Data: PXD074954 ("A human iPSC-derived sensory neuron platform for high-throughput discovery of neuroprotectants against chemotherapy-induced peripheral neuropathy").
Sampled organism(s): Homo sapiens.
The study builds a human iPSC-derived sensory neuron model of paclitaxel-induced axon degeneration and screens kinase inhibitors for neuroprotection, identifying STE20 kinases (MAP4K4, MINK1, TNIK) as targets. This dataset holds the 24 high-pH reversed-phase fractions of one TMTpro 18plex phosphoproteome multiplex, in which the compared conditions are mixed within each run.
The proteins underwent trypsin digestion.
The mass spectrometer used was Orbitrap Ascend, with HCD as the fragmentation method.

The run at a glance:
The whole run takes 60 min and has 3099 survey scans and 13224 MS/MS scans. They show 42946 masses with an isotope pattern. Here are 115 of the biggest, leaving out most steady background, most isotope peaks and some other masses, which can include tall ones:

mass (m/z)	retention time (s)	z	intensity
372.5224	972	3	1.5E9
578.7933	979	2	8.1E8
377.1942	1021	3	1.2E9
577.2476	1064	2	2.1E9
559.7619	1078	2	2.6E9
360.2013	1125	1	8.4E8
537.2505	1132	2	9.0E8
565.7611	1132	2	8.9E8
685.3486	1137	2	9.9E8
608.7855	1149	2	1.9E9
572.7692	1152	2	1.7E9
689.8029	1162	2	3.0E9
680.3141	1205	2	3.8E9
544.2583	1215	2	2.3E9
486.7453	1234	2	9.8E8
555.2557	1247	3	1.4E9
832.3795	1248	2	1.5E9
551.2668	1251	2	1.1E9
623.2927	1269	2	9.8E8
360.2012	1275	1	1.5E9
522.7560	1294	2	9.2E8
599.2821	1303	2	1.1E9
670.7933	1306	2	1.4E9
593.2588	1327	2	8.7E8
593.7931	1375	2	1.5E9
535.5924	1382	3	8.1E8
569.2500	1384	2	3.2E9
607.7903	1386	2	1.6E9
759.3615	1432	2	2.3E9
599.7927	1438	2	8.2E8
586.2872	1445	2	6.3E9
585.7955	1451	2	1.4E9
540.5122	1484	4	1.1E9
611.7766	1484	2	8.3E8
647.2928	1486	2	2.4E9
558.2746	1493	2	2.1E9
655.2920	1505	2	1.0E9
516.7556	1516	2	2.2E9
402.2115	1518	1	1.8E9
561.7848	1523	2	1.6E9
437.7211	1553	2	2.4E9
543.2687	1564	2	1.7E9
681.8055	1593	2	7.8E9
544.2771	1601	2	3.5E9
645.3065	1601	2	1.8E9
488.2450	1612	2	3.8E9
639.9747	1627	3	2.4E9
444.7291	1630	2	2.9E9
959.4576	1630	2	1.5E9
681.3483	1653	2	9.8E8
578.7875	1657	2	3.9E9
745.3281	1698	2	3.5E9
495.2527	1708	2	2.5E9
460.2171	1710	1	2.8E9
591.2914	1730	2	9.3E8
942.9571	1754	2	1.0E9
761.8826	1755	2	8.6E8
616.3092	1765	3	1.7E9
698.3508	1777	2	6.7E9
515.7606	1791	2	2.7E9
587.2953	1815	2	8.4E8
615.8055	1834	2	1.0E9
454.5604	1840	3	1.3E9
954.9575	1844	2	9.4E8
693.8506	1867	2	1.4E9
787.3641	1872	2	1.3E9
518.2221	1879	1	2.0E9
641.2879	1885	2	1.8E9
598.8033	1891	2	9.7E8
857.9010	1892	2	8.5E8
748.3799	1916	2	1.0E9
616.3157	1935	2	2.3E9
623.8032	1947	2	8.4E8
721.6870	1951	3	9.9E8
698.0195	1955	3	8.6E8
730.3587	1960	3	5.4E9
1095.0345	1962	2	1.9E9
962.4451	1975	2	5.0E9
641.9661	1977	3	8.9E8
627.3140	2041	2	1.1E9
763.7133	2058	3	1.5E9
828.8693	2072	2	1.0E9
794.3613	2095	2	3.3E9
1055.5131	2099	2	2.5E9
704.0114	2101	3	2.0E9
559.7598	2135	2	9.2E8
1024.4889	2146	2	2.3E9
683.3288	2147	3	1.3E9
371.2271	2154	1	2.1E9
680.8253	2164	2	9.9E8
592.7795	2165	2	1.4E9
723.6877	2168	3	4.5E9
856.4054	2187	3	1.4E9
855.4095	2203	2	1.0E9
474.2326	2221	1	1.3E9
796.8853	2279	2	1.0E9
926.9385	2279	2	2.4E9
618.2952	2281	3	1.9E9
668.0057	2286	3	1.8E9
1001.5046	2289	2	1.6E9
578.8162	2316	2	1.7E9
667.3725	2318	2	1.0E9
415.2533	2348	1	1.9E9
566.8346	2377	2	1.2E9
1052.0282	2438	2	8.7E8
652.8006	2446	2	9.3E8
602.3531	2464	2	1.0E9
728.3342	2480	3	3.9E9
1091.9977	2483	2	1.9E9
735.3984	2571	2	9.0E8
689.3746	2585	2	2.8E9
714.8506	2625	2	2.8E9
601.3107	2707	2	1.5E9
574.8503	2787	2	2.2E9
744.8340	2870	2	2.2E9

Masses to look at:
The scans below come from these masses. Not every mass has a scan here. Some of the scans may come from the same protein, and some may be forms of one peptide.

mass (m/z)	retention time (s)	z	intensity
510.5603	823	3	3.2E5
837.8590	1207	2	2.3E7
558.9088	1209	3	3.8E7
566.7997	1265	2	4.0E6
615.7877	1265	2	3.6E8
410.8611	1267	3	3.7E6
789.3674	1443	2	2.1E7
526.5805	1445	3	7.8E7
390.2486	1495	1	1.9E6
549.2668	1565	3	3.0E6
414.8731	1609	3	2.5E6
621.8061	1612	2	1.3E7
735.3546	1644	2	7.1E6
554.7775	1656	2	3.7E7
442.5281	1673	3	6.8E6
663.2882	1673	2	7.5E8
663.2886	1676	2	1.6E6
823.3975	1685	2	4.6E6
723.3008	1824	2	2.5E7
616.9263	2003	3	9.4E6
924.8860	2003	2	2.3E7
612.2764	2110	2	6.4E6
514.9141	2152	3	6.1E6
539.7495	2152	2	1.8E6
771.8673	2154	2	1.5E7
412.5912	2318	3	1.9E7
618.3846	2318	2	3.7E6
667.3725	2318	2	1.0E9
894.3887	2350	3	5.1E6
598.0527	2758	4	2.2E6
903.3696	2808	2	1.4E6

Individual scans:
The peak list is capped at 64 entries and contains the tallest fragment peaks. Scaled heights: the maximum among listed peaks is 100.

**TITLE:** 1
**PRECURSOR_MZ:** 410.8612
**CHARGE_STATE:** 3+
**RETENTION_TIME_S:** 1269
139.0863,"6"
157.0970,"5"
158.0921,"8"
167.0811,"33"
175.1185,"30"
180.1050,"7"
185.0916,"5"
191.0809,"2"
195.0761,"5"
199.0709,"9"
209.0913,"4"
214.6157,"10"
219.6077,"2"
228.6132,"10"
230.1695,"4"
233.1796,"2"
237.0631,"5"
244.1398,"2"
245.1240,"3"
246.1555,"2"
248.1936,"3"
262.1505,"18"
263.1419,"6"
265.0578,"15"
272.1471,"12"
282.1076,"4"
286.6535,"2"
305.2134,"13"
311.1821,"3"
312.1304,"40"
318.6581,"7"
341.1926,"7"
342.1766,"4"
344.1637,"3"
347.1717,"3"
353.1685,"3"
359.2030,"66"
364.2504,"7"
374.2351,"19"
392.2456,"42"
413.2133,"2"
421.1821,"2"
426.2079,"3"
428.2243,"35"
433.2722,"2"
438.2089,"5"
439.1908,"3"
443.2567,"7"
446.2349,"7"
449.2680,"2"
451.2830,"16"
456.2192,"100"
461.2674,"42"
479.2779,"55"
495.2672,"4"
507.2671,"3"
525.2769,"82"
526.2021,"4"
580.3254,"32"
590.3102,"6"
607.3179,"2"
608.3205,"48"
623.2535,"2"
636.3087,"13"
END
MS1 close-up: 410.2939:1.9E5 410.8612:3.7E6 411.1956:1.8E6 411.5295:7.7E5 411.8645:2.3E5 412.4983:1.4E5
Putative IDs:
- (+304.21)-SSEPS(+79.97)PSR [99%]
Peak assignments: y1 175.1185, y2 262.1505, y3 359.2030, y3^2+ 180.1050, y4 526.2021, y5 623.2535, y5^2+ 312.1304, b1 392.2456, b2 479.2779, b3 608.3205, y1-17 158.0921, y2-18 244.1398, y2-17 245.1240, y3-18 341.1926, y3-17 342.1766, y4-98 428.2243, y4-98^2+ 214.6157, y5-98 525.2769, y5-98^2+ 263.1419, b2-18 461.2674, b3-18 590.3102, a1 364.2504, a2 451.2830, a3 580.3254, internal-PS-28 157.0970, internal-PS-18 167.0811, internal-PS 185.0916, internal-PS(+79.97)-28 237.0631, internal-PS(+79.97) 265.0578, tag ion 305.2134

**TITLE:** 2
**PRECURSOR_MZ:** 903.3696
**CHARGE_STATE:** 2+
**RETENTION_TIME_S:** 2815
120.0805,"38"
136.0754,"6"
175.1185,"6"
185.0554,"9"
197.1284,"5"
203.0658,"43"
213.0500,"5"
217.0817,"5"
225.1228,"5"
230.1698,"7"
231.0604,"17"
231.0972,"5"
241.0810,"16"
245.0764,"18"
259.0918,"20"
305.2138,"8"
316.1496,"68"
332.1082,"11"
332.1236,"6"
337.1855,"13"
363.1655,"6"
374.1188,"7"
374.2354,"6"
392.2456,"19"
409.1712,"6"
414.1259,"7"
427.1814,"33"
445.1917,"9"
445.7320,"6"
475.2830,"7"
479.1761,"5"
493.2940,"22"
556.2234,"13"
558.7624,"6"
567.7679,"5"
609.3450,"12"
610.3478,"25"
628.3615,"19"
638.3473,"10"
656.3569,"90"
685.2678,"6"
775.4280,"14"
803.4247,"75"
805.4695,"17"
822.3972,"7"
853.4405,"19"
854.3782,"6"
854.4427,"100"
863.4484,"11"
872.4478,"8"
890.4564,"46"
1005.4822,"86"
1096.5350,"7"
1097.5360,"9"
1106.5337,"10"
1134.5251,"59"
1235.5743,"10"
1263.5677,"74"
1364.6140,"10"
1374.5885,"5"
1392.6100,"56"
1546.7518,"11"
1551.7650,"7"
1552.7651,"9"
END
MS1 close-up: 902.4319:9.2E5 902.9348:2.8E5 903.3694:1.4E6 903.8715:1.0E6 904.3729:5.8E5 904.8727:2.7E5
Putative IDs:
- (+304.21)-STYFSDEEELS(+79.97)D [99%]
Peak assignments: y3 414.1259, b1 392.2456, b2 493.2940, b3 656.3569, b4 803.4247, b5 890.4564, b6 1005.4822, b7 1134.5251, b8 1263.5677, b9 1392.6100, y2-98 203.0658, y3-98 316.1496, y4-98 445.1917, b2-18 475.2830, b3-18 638.3473, b5-18 872.4478, b9-18 1374.5885, a3 628.3615, a4 775.4280, a7 1106.5337, a8 1235.5743, a9 1364.6140, p-98^2+ 854.3782, internal-DE-28 217.0817, internal-EE-28 231.0972, internal-EE-18 241.0810, internal-DE 245.0764, internal-EE 259.0918, internal-SDE 332.1082, internal-DEE 374.1188, internal-FSDE 479.1761, immonium F 120.0805, immonium Y 136.0754, tag ion 305.2138

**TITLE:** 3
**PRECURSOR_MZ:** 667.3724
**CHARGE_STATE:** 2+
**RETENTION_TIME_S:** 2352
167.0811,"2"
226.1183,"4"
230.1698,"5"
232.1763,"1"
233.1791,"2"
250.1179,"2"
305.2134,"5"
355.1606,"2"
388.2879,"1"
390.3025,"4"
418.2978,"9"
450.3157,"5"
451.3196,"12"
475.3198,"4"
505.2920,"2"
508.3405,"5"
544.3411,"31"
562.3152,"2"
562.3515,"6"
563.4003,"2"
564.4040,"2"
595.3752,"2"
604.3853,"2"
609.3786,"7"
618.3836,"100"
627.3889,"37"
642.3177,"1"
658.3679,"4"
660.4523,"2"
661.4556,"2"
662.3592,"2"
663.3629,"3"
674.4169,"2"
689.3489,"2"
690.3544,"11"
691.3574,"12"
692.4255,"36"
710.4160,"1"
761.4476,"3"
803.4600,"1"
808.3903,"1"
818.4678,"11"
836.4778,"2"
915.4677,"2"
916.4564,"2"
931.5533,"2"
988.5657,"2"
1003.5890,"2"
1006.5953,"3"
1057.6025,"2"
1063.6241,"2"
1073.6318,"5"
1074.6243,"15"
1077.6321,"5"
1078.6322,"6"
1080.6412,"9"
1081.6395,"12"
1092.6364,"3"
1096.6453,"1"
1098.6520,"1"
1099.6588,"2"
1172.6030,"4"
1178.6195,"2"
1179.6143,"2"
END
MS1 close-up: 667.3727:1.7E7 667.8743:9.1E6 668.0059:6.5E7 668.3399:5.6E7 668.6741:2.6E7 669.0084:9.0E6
Putative IDs:
- (+304.21)-LGS(+79.97)PSGK(+304.21) [99%]
Peak assignments: y1 451.3196, y2 508.3405, y3 595.3752, y4 692.4255, b1 418.2978, b2 475.3198, b3 642.3177, y4-18 674.4169, y5-98 761.4476, y6-98 818.4678, b3-98 544.3411, b5-18 808.3903, a1 390.3025, p-98^2+ 618.3836, p-18^2+ 658.3679, tag ion 305.2134

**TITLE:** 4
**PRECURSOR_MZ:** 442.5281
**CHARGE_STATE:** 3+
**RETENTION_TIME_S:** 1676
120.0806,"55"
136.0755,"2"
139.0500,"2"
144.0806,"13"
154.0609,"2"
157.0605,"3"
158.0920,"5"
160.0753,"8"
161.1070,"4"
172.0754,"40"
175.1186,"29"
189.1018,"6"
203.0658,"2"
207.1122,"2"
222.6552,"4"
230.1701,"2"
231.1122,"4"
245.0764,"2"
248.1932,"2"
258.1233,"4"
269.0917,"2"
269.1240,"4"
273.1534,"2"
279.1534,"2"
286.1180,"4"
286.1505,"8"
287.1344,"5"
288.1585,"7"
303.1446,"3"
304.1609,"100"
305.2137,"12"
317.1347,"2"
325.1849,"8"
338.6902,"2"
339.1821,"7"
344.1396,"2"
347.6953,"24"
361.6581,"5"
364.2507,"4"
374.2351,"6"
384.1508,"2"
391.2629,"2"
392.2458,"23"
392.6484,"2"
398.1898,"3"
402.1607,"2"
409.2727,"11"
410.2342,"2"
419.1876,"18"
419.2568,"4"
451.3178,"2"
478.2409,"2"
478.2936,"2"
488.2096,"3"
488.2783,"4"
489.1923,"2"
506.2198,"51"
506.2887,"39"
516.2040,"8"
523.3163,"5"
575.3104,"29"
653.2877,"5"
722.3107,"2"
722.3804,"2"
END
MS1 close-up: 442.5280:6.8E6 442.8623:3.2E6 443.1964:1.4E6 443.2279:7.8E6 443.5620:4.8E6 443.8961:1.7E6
Putative IDs:
- (+304.21)-SNS(+79.97)FSDER [99%]
Peak assignments: y1 175.1186, y2 304.1609, y3 419.1876, y4 506.2198, y5 653.2877, b1 392.2458, b2 506.2887, y1-17 158.0920, y2-18 286.1505, y2-17 287.1344, y3-17 402.1607, y4-18 488.2096, y4-17 489.1923, y6-98 722.3107, y6-98^2+ 361.6581, b2-18 488.2783, b3-98 575.3104, b4-98 722.3804, a1 364.2507, a2 478.2936, internal-SD 203.0658, internal-DE 245.0764, immonium F 120.0806, tag ion 305.2137

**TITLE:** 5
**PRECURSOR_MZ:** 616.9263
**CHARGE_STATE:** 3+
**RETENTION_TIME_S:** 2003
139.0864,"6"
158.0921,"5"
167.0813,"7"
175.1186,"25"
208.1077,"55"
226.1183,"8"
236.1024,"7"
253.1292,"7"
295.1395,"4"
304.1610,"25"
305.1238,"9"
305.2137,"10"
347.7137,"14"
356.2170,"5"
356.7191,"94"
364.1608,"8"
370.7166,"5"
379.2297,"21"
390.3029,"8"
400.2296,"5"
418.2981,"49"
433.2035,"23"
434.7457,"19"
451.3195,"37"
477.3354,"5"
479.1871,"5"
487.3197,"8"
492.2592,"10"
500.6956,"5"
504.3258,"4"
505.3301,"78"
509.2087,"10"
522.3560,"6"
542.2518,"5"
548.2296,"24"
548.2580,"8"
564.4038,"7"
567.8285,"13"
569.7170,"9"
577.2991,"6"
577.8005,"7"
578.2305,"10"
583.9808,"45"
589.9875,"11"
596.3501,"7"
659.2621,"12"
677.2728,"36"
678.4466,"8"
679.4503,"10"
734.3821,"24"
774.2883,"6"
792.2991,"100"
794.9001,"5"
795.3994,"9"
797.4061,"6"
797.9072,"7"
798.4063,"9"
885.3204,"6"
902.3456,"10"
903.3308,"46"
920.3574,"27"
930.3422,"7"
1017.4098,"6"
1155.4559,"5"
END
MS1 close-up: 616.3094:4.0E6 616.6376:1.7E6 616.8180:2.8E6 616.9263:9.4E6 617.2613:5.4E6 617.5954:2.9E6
Putative IDs:
- (+304.21)-LSC(+57.02)S(+79.97)PQDEDEER [98%]
Peak assignments: y1 175.1186, y2 304.1610, y3 433.2035, y4 548.2296, y5 677.2728, y6 792.2991, y7 920.3574, y8 1017.4098, y8^2+ 509.2087, b1 418.2981, b2 505.3301, y1-17 158.0921, y5-18 659.2621, y6-18 774.2883, y7-18 902.3456, y7-17 903.3308, y8-17^2+ 500.6956, b2-18 487.3197, b4-98 734.3821, a1 390.3029, a2 477.3354, internal-PQ 226.1183, tag ion 305.2137

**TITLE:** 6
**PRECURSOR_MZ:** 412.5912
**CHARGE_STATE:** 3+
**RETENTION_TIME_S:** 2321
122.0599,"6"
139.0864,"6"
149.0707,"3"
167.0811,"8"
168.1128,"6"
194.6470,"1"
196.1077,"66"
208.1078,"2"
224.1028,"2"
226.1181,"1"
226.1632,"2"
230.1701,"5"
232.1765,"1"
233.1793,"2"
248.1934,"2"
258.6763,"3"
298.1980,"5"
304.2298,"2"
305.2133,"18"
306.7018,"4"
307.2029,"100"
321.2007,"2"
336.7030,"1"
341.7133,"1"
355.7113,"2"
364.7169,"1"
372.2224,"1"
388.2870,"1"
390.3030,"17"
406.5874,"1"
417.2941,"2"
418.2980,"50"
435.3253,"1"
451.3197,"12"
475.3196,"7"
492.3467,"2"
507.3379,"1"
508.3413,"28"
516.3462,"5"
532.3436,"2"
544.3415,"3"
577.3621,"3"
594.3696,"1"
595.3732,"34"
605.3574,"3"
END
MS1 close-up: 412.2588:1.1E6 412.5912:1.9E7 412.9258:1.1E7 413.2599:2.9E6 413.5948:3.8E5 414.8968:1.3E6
Relative to scan 3, this peptide measures about 97.98 Da lighter. Shared peaks include scan 3's b1, b2, y1, y2 and y3. Moved by the same mass: that scan's b3 to 544.3415.
Putative IDs:
- (+304.21)-LGS(-18.01)PSGK(+304.21) [90%]
Peak assignments: y1 451.3197, y1^2+ 226.1632, y2 508.3413, y3 595.3732, b1 418.2980, b2 475.3196, b3 544.3415, y3-18 577.3621, y5-18^2+ 372.2224, a1 390.3030, a3 516.3462, p-18^3+ 406.5874, internal-GS(-18.01)P 224.1028, tag ion 305.2133

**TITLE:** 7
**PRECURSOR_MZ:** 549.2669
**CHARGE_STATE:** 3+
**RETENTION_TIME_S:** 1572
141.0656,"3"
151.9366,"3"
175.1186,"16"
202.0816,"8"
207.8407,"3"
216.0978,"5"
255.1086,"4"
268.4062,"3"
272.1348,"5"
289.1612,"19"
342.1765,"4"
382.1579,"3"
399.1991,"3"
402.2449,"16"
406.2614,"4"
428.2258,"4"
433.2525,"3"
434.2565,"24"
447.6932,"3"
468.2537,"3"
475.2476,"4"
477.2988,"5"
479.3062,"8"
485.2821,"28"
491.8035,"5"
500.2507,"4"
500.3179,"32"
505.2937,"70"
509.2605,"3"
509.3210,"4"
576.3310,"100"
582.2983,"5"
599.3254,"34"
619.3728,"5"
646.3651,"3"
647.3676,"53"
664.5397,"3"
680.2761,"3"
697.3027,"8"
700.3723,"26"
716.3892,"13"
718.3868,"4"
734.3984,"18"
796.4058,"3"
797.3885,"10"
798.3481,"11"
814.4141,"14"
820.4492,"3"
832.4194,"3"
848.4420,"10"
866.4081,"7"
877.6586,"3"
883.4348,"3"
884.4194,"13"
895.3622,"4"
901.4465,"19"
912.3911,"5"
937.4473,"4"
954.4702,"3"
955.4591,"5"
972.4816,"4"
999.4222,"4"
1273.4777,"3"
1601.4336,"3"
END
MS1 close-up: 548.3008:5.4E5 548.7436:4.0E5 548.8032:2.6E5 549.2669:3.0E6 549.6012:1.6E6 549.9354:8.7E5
Putative IDs:
- (+304.21)-EAAASNTNT(+79.97)LNR [99%]
Peak assignments: y1 175.1186, y2 289.1612, y3 402.2449, y5 697.3027, y6 798.3481, y7 912.3911, y8 999.4222, b1 434.2565, b2 505.2937, b3 576.3310, b4 647.3676, b5 734.3984, b6 848.4420, y2-17 272.1348, y4-98 485.2821, y5-98 599.3254, y5-17 680.2761, y6-98 700.3723, y7-98 814.4141, y7-17 895.3622, y7-18^2+ 447.6932, y8-98 901.4465, y9-98 972.4816, b5-18 716.3892, a1 406.2614, a2 477.2988, a4 619.3728, a6 820.4492, internal-SN 202.0816, internal-NT 216.0978

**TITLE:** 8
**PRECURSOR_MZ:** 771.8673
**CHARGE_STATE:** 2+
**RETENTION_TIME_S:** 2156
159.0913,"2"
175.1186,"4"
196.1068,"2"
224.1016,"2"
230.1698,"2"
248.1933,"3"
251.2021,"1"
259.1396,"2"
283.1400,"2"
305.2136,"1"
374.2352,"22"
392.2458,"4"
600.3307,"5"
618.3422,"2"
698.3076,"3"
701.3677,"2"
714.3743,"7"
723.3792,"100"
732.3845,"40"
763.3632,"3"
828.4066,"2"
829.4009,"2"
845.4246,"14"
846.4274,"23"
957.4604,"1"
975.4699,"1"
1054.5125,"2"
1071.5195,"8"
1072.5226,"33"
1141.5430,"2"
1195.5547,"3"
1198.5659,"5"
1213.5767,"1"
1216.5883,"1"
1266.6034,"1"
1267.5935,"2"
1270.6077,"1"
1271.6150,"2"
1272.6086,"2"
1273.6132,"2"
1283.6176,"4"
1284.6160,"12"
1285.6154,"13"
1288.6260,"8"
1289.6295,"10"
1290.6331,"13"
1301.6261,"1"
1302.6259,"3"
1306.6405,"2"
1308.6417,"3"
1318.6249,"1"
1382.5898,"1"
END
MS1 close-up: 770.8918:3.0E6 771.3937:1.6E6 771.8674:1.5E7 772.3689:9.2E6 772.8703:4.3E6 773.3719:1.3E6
Putative IDs:
- (+304.21)-S(+79.97)PEPGQTWTR [90%]
Peak assignments: y1 175.1186, y7 845.4246, y9 1071.5195, b3 698.3076, y2-17 259.1396, y7-17 828.4066, y8-17 957.4604, y9-17 1054.5125, b3-98 600.3307, p-17^2+ 763.3632, immonium W 159.0913, tag ion 305.2136

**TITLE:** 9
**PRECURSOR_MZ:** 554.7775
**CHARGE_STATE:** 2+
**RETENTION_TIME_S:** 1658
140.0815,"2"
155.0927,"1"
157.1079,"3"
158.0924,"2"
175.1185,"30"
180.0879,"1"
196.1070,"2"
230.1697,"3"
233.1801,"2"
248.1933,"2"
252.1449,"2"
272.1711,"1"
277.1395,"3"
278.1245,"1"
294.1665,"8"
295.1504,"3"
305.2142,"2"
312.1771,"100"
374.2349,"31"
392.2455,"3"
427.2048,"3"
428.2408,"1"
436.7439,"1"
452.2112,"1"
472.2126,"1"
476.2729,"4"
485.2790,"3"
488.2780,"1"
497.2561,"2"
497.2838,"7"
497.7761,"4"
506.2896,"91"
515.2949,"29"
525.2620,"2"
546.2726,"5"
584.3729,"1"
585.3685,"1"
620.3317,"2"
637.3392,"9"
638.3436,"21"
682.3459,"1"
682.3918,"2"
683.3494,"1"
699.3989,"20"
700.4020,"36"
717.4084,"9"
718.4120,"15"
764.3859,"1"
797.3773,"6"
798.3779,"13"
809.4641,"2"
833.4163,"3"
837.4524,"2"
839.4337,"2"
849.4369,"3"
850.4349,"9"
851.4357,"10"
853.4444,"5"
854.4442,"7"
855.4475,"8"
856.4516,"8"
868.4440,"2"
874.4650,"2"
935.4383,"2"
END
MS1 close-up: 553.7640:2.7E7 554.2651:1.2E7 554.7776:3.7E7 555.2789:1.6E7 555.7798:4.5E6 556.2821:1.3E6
Putative IDs: no confident match

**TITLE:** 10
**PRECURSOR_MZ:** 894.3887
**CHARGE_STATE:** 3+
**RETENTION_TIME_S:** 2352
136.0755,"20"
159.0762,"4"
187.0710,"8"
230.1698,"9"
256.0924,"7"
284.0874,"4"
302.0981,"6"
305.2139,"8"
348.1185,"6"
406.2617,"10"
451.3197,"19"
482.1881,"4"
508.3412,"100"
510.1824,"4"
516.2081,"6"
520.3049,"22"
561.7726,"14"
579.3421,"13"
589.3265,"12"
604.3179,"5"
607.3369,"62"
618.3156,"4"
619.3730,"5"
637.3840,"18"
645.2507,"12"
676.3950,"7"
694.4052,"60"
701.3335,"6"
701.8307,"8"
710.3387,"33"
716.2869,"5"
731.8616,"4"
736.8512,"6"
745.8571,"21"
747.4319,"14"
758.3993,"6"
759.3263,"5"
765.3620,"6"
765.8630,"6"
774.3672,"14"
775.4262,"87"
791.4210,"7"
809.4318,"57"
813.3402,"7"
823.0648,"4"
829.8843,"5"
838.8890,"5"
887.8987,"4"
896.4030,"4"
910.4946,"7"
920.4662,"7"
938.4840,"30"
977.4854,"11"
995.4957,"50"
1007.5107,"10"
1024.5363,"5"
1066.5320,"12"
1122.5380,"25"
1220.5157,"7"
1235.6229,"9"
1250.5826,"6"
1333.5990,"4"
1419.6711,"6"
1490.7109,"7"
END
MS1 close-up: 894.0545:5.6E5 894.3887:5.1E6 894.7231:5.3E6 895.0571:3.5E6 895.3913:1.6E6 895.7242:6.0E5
Putative IDs:
- (+304.21)-TNSPAYS(+79.97)DIS(+79.97)DAGEDGEGK(+304.21) [99%]
Peak assignments: y1 451.3197, y2 508.3412, y3 637.3840, y4 694.4052, y5 809.4318, y7 995.4957, y8 1066.5320, b1 406.2617, b2 520.3049, b3 607.3369, b5 775.4262, b6 938.4840, b8 1220.5157, b9 1333.5990, y3-18 619.3730, y4-18 676.3950, y5-18 791.4210, y7-18 977.4854, y10-98 1250.5826, b3-18 589.3265, b5-17 758.3993, b7-98 1007.5107, b8-98 1122.5380, b9-98 1235.6229, a3 579.3421, a5 747.4319, a6 910.4946, internal-DA-28 159.0762, internal-DA 187.0710, internal-GED-18 284.0874, internal-GED 302.0981, immonium Y 136.0755, tag ion 305.2139

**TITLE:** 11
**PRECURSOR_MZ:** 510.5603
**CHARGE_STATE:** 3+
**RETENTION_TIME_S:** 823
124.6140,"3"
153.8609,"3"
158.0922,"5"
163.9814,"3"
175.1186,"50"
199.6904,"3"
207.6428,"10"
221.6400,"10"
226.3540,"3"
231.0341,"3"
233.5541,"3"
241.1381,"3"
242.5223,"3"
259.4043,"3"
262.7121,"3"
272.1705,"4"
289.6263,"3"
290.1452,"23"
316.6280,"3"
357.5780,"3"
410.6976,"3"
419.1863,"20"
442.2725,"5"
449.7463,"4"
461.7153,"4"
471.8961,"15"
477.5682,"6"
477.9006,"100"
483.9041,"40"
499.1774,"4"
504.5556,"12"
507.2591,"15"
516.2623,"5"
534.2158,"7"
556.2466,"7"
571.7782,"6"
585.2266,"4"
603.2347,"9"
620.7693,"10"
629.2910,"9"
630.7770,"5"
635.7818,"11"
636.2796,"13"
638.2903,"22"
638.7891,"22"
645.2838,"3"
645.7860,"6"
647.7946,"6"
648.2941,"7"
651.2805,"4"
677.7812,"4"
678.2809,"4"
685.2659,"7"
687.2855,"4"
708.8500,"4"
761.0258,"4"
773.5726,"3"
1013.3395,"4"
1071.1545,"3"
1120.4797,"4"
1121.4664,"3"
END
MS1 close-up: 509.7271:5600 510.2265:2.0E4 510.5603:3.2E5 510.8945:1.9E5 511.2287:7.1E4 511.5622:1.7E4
Putative IDs:
- (+304.21)-HSGSRS(+79.97)DEDR [60%]
- (+304.21)-HS(+79.97)GSRSDEDR [25%]
- (+304.21)-HSGS(+79.97)RSDEDR [10%]
The peaks do not settle the modification site.
Peak assignments for the leading candidate: y1 175.1186, y2 290.1452, y3 419.1863, y4 534.2158, b1 442.2725, b1^2+ 221.6400, b7^2+ 556.2466, b8^2+ 620.7693, b9^2+ 678.2809, y1-17 158.0922, y5-98 603.2347, b6-98^2+ 449.7463, b7-98^2+ 507.2591, b8-98^2+ 571.7782, b9-98^2+ 629.2910, p-98^3+ 477.9006, p-18^3+ 504.5556

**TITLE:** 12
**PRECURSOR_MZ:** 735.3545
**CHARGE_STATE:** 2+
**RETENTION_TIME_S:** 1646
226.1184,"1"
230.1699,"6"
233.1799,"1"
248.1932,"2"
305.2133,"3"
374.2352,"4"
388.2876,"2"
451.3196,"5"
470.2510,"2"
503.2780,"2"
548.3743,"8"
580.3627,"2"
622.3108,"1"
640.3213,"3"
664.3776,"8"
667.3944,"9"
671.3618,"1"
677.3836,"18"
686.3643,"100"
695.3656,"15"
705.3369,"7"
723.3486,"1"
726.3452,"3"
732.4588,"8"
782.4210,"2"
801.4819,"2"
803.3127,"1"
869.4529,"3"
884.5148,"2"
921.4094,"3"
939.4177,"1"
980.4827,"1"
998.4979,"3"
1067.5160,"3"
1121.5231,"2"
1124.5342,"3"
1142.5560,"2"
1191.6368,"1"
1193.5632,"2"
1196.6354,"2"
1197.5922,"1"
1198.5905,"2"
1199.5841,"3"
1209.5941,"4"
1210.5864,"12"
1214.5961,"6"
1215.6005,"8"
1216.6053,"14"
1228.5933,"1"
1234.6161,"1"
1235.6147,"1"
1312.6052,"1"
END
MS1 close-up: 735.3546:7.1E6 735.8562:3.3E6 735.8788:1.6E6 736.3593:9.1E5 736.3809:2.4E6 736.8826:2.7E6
Putative IDs:
- (+304.21)-S(+79.97)ESDSEK(+304.21) [99%]
Peak assignments: y1 451.3196, y2 580.3627, y3 667.3944, y4 782.4210, y5 869.4529, y6 998.4979, b4 803.3127, y6-18 980.4827, b2-98 503.2780, b4-98 705.3369, b6-98 921.4094, p-98^2+ 686.3643, p-18^2+ 726.3452, tag ion 305.2133

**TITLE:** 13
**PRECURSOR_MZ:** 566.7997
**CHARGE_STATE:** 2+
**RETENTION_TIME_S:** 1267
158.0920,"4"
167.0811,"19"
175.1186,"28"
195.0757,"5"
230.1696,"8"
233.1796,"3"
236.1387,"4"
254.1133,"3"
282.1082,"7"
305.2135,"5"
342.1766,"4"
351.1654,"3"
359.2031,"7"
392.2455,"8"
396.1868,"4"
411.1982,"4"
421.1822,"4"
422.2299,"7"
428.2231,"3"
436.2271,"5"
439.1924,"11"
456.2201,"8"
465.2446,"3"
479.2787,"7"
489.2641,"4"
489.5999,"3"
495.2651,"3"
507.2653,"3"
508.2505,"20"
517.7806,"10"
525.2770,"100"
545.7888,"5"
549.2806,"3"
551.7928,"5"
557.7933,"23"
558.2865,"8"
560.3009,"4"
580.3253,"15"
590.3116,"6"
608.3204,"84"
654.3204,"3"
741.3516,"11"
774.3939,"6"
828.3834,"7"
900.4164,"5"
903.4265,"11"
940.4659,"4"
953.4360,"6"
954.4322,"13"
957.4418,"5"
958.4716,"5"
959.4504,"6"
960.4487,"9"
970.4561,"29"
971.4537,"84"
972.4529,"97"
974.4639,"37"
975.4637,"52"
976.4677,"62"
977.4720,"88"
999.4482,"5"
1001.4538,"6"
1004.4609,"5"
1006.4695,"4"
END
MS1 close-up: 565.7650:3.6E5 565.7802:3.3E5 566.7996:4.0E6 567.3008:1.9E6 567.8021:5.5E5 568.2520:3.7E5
Against scan 1, this peptide measures about 97.98 Da lighter. Recurring here: scan 1's b1, b2, b3, y1 and y3. Moved by the same mass: scan 1's y4 to 428.2231, y5 to 525.2770.
Putative IDs:
- (+304.21)-SSEPS(-18.01)PSR [90%]
Peak assignments: y1 175.1186, y3 359.2031, y4 428.2231, y5 525.2770, y6 654.3204, y7 741.3516, b1 392.2455, b2 479.2787, b3 608.3204, b5 774.3939, b7 958.4716, y1-17 158.0920, y3-17 342.1766, y4-17 411.1982, y5-18 507.2653, y5-17 508.2505, b3-18 590.3116, b7-18 940.4659, a3 580.3253, p-18^2+ 557.7933, p-17^2+ 558.2865, internal-S(-18.01)PS 254.1133, internal-PS(-18.01)PS 351.1654, tag ion 305.2135

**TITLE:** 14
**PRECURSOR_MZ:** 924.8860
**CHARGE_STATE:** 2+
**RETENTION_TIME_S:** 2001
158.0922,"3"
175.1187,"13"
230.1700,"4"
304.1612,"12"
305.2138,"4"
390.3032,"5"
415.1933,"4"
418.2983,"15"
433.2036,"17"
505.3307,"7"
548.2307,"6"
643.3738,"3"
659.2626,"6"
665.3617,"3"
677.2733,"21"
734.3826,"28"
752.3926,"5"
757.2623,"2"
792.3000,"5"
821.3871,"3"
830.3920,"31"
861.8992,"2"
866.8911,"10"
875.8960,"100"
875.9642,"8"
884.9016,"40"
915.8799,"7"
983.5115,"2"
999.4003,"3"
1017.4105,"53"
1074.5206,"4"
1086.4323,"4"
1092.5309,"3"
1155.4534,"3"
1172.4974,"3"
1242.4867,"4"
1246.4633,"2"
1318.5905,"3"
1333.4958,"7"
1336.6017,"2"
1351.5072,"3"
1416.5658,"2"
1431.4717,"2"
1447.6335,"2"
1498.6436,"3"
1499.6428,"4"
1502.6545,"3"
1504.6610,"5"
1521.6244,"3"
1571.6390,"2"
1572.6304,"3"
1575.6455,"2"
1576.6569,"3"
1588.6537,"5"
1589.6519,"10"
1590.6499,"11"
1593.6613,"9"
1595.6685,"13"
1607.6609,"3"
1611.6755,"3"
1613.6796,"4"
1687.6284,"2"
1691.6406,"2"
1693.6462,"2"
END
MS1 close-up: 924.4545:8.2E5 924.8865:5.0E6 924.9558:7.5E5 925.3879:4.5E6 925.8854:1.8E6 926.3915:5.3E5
Same neutral mass as scan 5, at another charge and at about the same time. The peaks in common include scan 5's b2, y1, y2, y3, y4, y5, y6 and y8.
Putative IDs:
- (+304.21)-LSC(+57.02)S(+79.97)PQDEDEER [99%]
Peak assignments: y1 175.1187, y2 304.1612, y3 433.2036, y4 548.2307, y5 677.2733, y6 792.3000, y8 1017.4105, y11 1431.4717, b1 418.2983, b2 505.3307, b3 665.3617, b7 1172.4974, b9 1416.5658, y1-17 158.0922, y3-18 415.1933, y5-18 659.2626, y8-18 999.4003, y9-98 1086.4323, y10-98 1246.4633, y11-98 1333.4958, b4-98 734.3826, b7-98 1074.5206, b9-98 1318.5905, b10-98 1447.6335, a1 390.3032, p-98^2+ 875.8960, p-18^2+ 915.8799, tag ion 305.2138

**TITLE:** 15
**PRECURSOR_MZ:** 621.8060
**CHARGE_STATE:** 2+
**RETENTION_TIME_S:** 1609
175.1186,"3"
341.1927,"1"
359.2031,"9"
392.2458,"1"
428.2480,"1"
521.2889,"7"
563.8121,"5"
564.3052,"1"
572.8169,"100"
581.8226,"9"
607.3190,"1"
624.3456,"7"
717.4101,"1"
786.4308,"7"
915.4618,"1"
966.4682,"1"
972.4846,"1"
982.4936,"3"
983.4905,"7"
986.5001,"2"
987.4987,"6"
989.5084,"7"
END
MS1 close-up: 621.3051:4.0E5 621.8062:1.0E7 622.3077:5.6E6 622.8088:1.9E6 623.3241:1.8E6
Putative IDs:
- (+304.21)-SEPVS(+79.97)PSR [99%]
Peak assignments: y1 175.1186, y3 359.2031, b1 392.2458, b2 521.2889, b4 717.4101, y3-18 341.1927, y6-98 624.3456, b5-98 786.4308, p-98^2+ 572.8169

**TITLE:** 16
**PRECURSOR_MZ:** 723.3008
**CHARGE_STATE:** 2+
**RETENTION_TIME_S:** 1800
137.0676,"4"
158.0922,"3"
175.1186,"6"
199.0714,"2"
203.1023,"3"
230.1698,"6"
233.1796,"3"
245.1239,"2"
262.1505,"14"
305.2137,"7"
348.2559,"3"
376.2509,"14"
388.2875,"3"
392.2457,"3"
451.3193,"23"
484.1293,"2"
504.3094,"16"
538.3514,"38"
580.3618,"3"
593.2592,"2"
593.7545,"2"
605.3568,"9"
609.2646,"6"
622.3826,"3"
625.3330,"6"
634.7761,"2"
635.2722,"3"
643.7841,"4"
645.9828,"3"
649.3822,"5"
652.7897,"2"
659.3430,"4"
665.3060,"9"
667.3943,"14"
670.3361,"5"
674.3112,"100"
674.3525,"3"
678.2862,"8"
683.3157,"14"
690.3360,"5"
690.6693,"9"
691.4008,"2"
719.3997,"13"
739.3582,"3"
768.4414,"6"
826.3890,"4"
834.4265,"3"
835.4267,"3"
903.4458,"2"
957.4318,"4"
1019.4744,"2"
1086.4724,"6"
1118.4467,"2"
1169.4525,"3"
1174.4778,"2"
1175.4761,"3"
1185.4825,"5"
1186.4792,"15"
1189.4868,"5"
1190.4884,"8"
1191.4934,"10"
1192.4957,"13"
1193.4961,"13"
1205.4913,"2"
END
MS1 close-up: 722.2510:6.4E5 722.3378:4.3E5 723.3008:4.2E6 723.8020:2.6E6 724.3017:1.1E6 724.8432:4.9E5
Putative IDs:
- (+304.21)-SYDS(+79.97)SMESR [95%]
Peak assignments: y1 175.1186, y2 262.1505, y5 609.2646, b1 392.2457, b3 670.3361, y1-17 158.0922, y2-17 245.1239, y6-98 678.2862, b4-98 739.3582, b5-98 826.3890, b6-98 957.4318, b7-98 1086.4724, p-98^2+ 674.3112, tag ion 305.2137

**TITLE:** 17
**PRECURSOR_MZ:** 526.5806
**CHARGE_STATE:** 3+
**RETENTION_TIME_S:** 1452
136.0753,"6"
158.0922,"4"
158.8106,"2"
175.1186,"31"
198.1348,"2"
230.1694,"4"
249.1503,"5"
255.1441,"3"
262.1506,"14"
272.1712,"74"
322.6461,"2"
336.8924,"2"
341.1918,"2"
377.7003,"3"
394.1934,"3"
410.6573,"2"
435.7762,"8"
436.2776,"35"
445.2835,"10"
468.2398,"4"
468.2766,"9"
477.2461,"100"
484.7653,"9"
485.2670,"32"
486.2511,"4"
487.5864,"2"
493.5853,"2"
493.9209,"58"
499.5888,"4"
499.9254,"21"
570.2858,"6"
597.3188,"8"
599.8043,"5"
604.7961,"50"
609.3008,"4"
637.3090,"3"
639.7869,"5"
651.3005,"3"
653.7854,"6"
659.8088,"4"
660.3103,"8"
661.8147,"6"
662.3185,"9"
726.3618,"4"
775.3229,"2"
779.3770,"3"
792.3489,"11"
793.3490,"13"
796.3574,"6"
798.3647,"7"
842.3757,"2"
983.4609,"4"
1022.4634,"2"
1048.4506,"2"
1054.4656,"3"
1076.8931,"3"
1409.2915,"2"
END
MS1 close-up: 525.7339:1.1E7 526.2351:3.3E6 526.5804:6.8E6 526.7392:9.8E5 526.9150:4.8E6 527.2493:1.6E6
Putative IDs:
- (+304.21)-YEEQERS(+79.97)PR [99%]
Peak assignments: y1 175.1186, y2 272.1712, b1 468.2766, b2 597.3188, b3 726.3618, b5 983.4609, b6^2+ 570.2858, b7^2+ 653.7854, y1-17 158.0922, y2-17 255.1441, y3-98 341.1918, y4-98^2+ 249.1503, y6-98^2+ 377.7003, b7-98^2+ 604.7961, p-98^3+ 493.9209, immonium Y 136.0753

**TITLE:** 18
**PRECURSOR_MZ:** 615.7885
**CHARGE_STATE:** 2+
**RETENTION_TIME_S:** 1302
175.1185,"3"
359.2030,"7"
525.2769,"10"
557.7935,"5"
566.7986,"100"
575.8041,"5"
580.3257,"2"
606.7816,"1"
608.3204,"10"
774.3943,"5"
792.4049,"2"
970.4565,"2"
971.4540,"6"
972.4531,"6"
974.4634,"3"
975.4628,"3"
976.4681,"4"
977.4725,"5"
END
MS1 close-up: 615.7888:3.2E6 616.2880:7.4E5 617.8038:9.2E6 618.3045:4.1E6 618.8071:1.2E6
Same neutral mass as scan 1, at another charge. Shared peaks include that scan's b3, y1 and y3.
Putative IDs:
- (+304.21)-SSEPS(+79.97)PSR [80%]
- (+304.21)-SSEPSPS(+79.97)R [5%]
The peaks do not settle the modification site.
Peak assignments for the leading candidate: y1 175.1185, y3 359.2030, b3 608.3204, y5-98 525.2769, b5-98 774.3943, a3 580.3257, p-98^2+ 566.7986, p-18^2+ 606.7816

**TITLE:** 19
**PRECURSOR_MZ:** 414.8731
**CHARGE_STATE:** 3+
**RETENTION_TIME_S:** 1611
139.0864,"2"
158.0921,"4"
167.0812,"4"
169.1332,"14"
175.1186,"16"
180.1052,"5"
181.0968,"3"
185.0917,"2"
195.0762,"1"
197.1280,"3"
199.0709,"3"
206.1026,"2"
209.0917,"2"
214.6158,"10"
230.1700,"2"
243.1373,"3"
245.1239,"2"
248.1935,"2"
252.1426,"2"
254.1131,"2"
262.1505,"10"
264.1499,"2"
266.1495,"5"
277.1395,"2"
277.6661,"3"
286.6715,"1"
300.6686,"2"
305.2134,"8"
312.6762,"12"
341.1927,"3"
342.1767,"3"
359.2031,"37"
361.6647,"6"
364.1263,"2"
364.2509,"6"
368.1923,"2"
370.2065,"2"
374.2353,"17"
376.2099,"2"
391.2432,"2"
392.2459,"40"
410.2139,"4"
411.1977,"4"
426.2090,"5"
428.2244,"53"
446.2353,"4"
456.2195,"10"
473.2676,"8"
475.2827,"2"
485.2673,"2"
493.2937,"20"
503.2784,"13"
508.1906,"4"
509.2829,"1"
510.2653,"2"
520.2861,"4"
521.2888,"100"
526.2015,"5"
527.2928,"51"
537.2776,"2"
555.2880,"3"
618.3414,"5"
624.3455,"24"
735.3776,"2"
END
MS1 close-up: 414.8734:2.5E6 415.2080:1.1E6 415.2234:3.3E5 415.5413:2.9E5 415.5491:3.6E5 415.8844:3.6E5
The same neutral mass as scan 15, at another charge and at about the same time. Shared peaks include scan 15's b1, b2, y1 and y3.
Putative IDs:
- (+304.21)-SEPVS(+79.97)PSR [99%]
Peak assignments: y1 175.1186, y2 262.1505, y3 359.2031, y3^2+ 180.1052, y4 526.2015, y6^2+ 361.6647, b1 392.2459, b2 521.2888, b3 618.3414, y1-17 158.0921, y2-17 245.1239, y3-18 341.1927, y3-17 342.1767, y4-98 428.2244, y4-18 508.1906, y4-98^2+ 214.6158, y5-98 527.2928, y5-98^2+ 264.1499, y6-98 624.3455, y6-98^2+ 312.6762, b2-18 503.2784, a1 364.2509, a2 493.2937, internal-PS-18 167.0812, internal-PV-28 169.1332, internal-PS 185.0917, internal-PV 197.1280, internal-PVS(+79.97) 364.1263, tag ion 305.2134

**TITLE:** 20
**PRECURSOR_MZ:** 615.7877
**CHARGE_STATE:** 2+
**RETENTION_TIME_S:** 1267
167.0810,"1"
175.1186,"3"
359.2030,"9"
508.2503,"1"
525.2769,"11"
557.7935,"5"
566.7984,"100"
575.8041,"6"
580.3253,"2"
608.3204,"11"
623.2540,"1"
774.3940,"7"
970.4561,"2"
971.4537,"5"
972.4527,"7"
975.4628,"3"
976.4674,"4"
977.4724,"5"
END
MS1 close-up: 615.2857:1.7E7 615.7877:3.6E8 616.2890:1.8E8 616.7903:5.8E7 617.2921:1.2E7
The same neutral mass as scan 1, at another charge and at about the same time. Recurring here: scan 1's b3, y1, y3 and y5.
Putative IDs:
- (+304.21)-SSEPS(+79.97)PSR [90%]
Peak assignments: y1 175.1186, y3 359.2030, y5 623.2540, b3 608.3204, y5-98 525.2769, b5-98 774.3940, a3 580.3253, p-98^2+ 566.7984

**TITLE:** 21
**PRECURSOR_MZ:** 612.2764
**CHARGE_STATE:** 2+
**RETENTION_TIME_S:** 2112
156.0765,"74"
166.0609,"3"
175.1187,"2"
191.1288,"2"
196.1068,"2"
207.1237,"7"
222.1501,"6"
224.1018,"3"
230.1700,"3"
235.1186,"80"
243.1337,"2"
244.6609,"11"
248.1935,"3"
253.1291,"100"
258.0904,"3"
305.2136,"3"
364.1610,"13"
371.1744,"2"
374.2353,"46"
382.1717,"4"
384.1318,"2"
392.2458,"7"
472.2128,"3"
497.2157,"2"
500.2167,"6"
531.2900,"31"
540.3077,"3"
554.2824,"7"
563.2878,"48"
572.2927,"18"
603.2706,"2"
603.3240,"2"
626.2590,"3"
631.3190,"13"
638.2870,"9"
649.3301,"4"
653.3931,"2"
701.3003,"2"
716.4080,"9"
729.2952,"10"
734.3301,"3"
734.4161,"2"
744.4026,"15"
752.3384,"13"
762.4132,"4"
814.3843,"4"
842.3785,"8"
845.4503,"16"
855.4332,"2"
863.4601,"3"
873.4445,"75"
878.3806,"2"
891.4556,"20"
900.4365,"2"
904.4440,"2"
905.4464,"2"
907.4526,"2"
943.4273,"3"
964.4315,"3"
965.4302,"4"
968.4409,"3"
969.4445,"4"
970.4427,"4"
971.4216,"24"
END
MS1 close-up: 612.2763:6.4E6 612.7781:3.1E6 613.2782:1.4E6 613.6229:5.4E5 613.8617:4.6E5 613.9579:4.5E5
Putative IDs:
- (+304.21)-S(+79.97)PC(+57.02)LEPH [99%]
Peak assignments: y1 156.0765, y2 253.1291, y3 382.1717, y6 752.3384, b1 472.2128, b3 729.2952, b4 842.3785, b5 971.4216, y2-18 235.1186, y3-18 364.1610, y6-18 734.3301, b3-98 631.3190, b4-98 744.4026, b5-98 873.4445, a3 701.3003, a4 814.3843, a5 943.4273, p-98^2+ 563.2878, p-18^2+ 603.2706, internal-LE 243.1337, internal-PC(+57.02) 258.0904, internal-PC(+57.02)L 371.1744, internal-PC(+57.02)LE 500.2167, tag ion 305.2136

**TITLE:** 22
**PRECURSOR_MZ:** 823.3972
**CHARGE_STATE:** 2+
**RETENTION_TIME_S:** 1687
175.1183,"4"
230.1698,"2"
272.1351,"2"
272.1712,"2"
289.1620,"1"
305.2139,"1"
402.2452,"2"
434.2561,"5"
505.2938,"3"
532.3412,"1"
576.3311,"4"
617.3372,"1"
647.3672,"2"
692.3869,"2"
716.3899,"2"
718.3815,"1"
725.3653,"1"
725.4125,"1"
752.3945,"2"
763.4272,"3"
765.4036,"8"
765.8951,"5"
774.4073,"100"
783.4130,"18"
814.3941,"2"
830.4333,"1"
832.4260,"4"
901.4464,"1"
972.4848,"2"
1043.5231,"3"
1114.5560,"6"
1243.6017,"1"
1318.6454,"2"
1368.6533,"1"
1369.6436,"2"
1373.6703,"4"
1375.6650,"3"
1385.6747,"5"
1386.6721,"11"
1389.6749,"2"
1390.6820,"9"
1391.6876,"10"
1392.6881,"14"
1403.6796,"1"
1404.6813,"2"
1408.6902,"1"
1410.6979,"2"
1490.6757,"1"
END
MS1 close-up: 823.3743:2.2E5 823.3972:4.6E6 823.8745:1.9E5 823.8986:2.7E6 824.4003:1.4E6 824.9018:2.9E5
Same neutral mass as scan 7, at another charge, but 2 min later. A modification may sit on another residue here, which would move the fragments between the two sites. The peaks in common include that scan's b1, b2, b3, b4, y1, y2 and y3.
Putative IDs:
- (+304.21)-EAAAS(+79.97)NTNTLNR [99%]
Peak assignments: y1 175.1183, y2 289.1620, y3 402.2452, y5 617.3372, y6 718.3815, y7 832.4260, b1 434.2561, b2 505.2938, b3 576.3311, b4 647.3672, y2-17 272.1351, y8-98 901.4464, y9-98 972.4848, y10-98 1043.5231, y11-98 1114.5560, b5-98 716.3899, b6-98 830.4333, p-98^2+ 774.4073, p-18^2+ 814.3941, tag ion 305.2139

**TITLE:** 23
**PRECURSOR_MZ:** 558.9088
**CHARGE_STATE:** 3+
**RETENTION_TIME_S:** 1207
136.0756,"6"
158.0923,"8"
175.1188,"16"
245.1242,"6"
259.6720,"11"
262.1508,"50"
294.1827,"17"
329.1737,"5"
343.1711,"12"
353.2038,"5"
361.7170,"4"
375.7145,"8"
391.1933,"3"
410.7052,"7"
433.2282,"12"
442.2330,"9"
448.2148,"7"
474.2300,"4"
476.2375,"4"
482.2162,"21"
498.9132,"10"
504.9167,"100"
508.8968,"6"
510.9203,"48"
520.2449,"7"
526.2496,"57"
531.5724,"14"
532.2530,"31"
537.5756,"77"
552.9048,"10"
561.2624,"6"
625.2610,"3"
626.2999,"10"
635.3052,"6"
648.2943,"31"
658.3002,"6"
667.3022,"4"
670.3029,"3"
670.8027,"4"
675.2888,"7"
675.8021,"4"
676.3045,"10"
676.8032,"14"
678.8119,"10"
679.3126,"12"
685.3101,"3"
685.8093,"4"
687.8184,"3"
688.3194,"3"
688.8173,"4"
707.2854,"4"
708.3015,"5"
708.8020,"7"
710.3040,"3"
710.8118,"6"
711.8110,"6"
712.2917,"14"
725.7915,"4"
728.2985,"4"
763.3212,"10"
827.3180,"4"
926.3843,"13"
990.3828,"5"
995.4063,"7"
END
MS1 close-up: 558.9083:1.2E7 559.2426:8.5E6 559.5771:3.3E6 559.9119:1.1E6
Putative IDs:
- (+304.21)-GRS(+79.97)YDSSM(+15.99)ESR [99%]
Peak assignments: y1 175.1188, y2 262.1508, y3 391.1933, y5 625.2610, y6 712.2917, y7 827.3180, y8 990.3828, b2^2+ 259.6720, b3^2+ 343.1711, b5^2+ 482.2162, b9^2+ 707.2854, y1-17 158.0923, y2-17 245.1242, y4-64 474.2300, y5-64 561.2624, y6-64 648.2943, y7-64 763.3212, y8-64 926.3843, b3-98^2+ 294.1827, b4-98^2+ 375.7145, b5-98^2+ 433.2282, b9-98^2+ 658.3002, p-98^3+ 526.2496, p-64^3+ 537.5756, p-18^3+ 552.9048, immonium Y 136.0756

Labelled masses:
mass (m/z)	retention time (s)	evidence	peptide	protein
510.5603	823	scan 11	(+304.21)-HSGSRS(+79.97)DEDR (site uncertain)	CWC22
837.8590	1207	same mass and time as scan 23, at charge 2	(+304.21)-GRS(+79.97)YDSSM(+15.99)ESR	CWC22
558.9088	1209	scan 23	(+304.21)-GRS(+79.97)YDSSM(+15.99)ESR	CWC22
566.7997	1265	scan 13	(+304.21)-SSEPS(-18.01)PSR	CACNG8
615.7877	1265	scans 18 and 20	(+304.21)-SSEPS(+79.97)PSR	CACNG8
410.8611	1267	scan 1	(+304.21)-SSEPS(+79.97)PSR	CACNG8
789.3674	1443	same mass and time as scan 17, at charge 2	(+304.21)-YEEQERS(+79.97)PR	CWC22
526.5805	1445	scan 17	(+304.21)-YEEQERS(+79.97)PR	CWC22
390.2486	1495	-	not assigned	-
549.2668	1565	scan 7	(+304.21)-EAAASNTNT(+79.97)LNR	CACNG8
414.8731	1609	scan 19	(+304.21)-SEPVS(+79.97)PSR	MEF2D
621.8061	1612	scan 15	(+304.21)-SEPVS(+79.97)PSR	MEF2D
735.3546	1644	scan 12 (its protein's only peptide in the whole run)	(+304.21)-S(+79.97)ESDSEK(+304.21)	MSL2 (rests on one peptide)
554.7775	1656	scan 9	not assigned	-
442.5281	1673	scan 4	(+304.21)-SNS(+79.97)FSDER	AHNAK
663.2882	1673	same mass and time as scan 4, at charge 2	(+304.21)-SNS(+79.97)FSDER	AHNAK
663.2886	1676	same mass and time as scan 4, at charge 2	(+304.21)-SNS(+79.97)FSDER	AHNAK
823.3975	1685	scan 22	(+304.21)-EAAAS(+79.97)NTNTLNR	CACNG8
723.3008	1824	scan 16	(+304.21)-SYDS(+79.97)SMESR	CWC22
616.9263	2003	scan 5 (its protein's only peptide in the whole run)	(+304.21)-LSC(+57.02)S(+79.97)PQDEDEER	NEK11 (rests on one peptide)
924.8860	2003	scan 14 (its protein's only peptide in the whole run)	(+304.21)-LSC(+57.02)S(+79.97)PQDEDEER	NEK11 (rests on one peptide)
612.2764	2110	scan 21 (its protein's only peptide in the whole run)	(+304.21)-S(+79.97)PC(+57.02)LEPH	ZC3H12C (rests on one peptide)
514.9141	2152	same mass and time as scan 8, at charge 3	(+304.21)-S(+79.97)PEPGQTWTR	AHNAK
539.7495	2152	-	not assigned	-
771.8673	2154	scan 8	(+304.21)-S(+79.97)PEPGQTWTR	AHNAK
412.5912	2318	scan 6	(+304.21)-LGS(-18.01)PSGK(+304.21)	AHNAK
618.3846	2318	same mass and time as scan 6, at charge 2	(+304.21)-LGS(-18.01)PSGK(+304.21)	AHNAK
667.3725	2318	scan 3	(+304.21)-LGS(+79.97)PSGK(+304.21)	AHNAK
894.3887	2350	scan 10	(+304.21)-TNSPAYS(+79.97)DIS(+79.97)DAGEDGEGK(+304.21)	ZNF609
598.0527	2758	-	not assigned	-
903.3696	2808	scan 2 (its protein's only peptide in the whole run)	(+304.21)-STYFSDEEELS(+79.97)D	ZCRB1 (rests on one peptide)

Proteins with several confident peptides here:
- Scans 1, 7, 13, 18, 20 and 22: 2 peptides of Voltage-dependent calcium channel gamma-8 subunit (CACNG8, Q8WXS5). These scans cover residues 280-287 and 409-420 of its 425 residues.
- Scans 3, 4, 6 and 8: 3 peptides of Neuroblast differentiation-associated protein AHNAK (AHNAK, Q09666). These scans cover residues 93-102, 557-563 and 5780-5787 of its 5890 residues.
- Scans 11, 16, 17 and 23: 4 peptides of Pre-mRNA-splicing factor CWC22 homolog (CWC22, Q9HCG8). These scans cover residues 33-41, 59-69 and 861-870 of its 908 residues.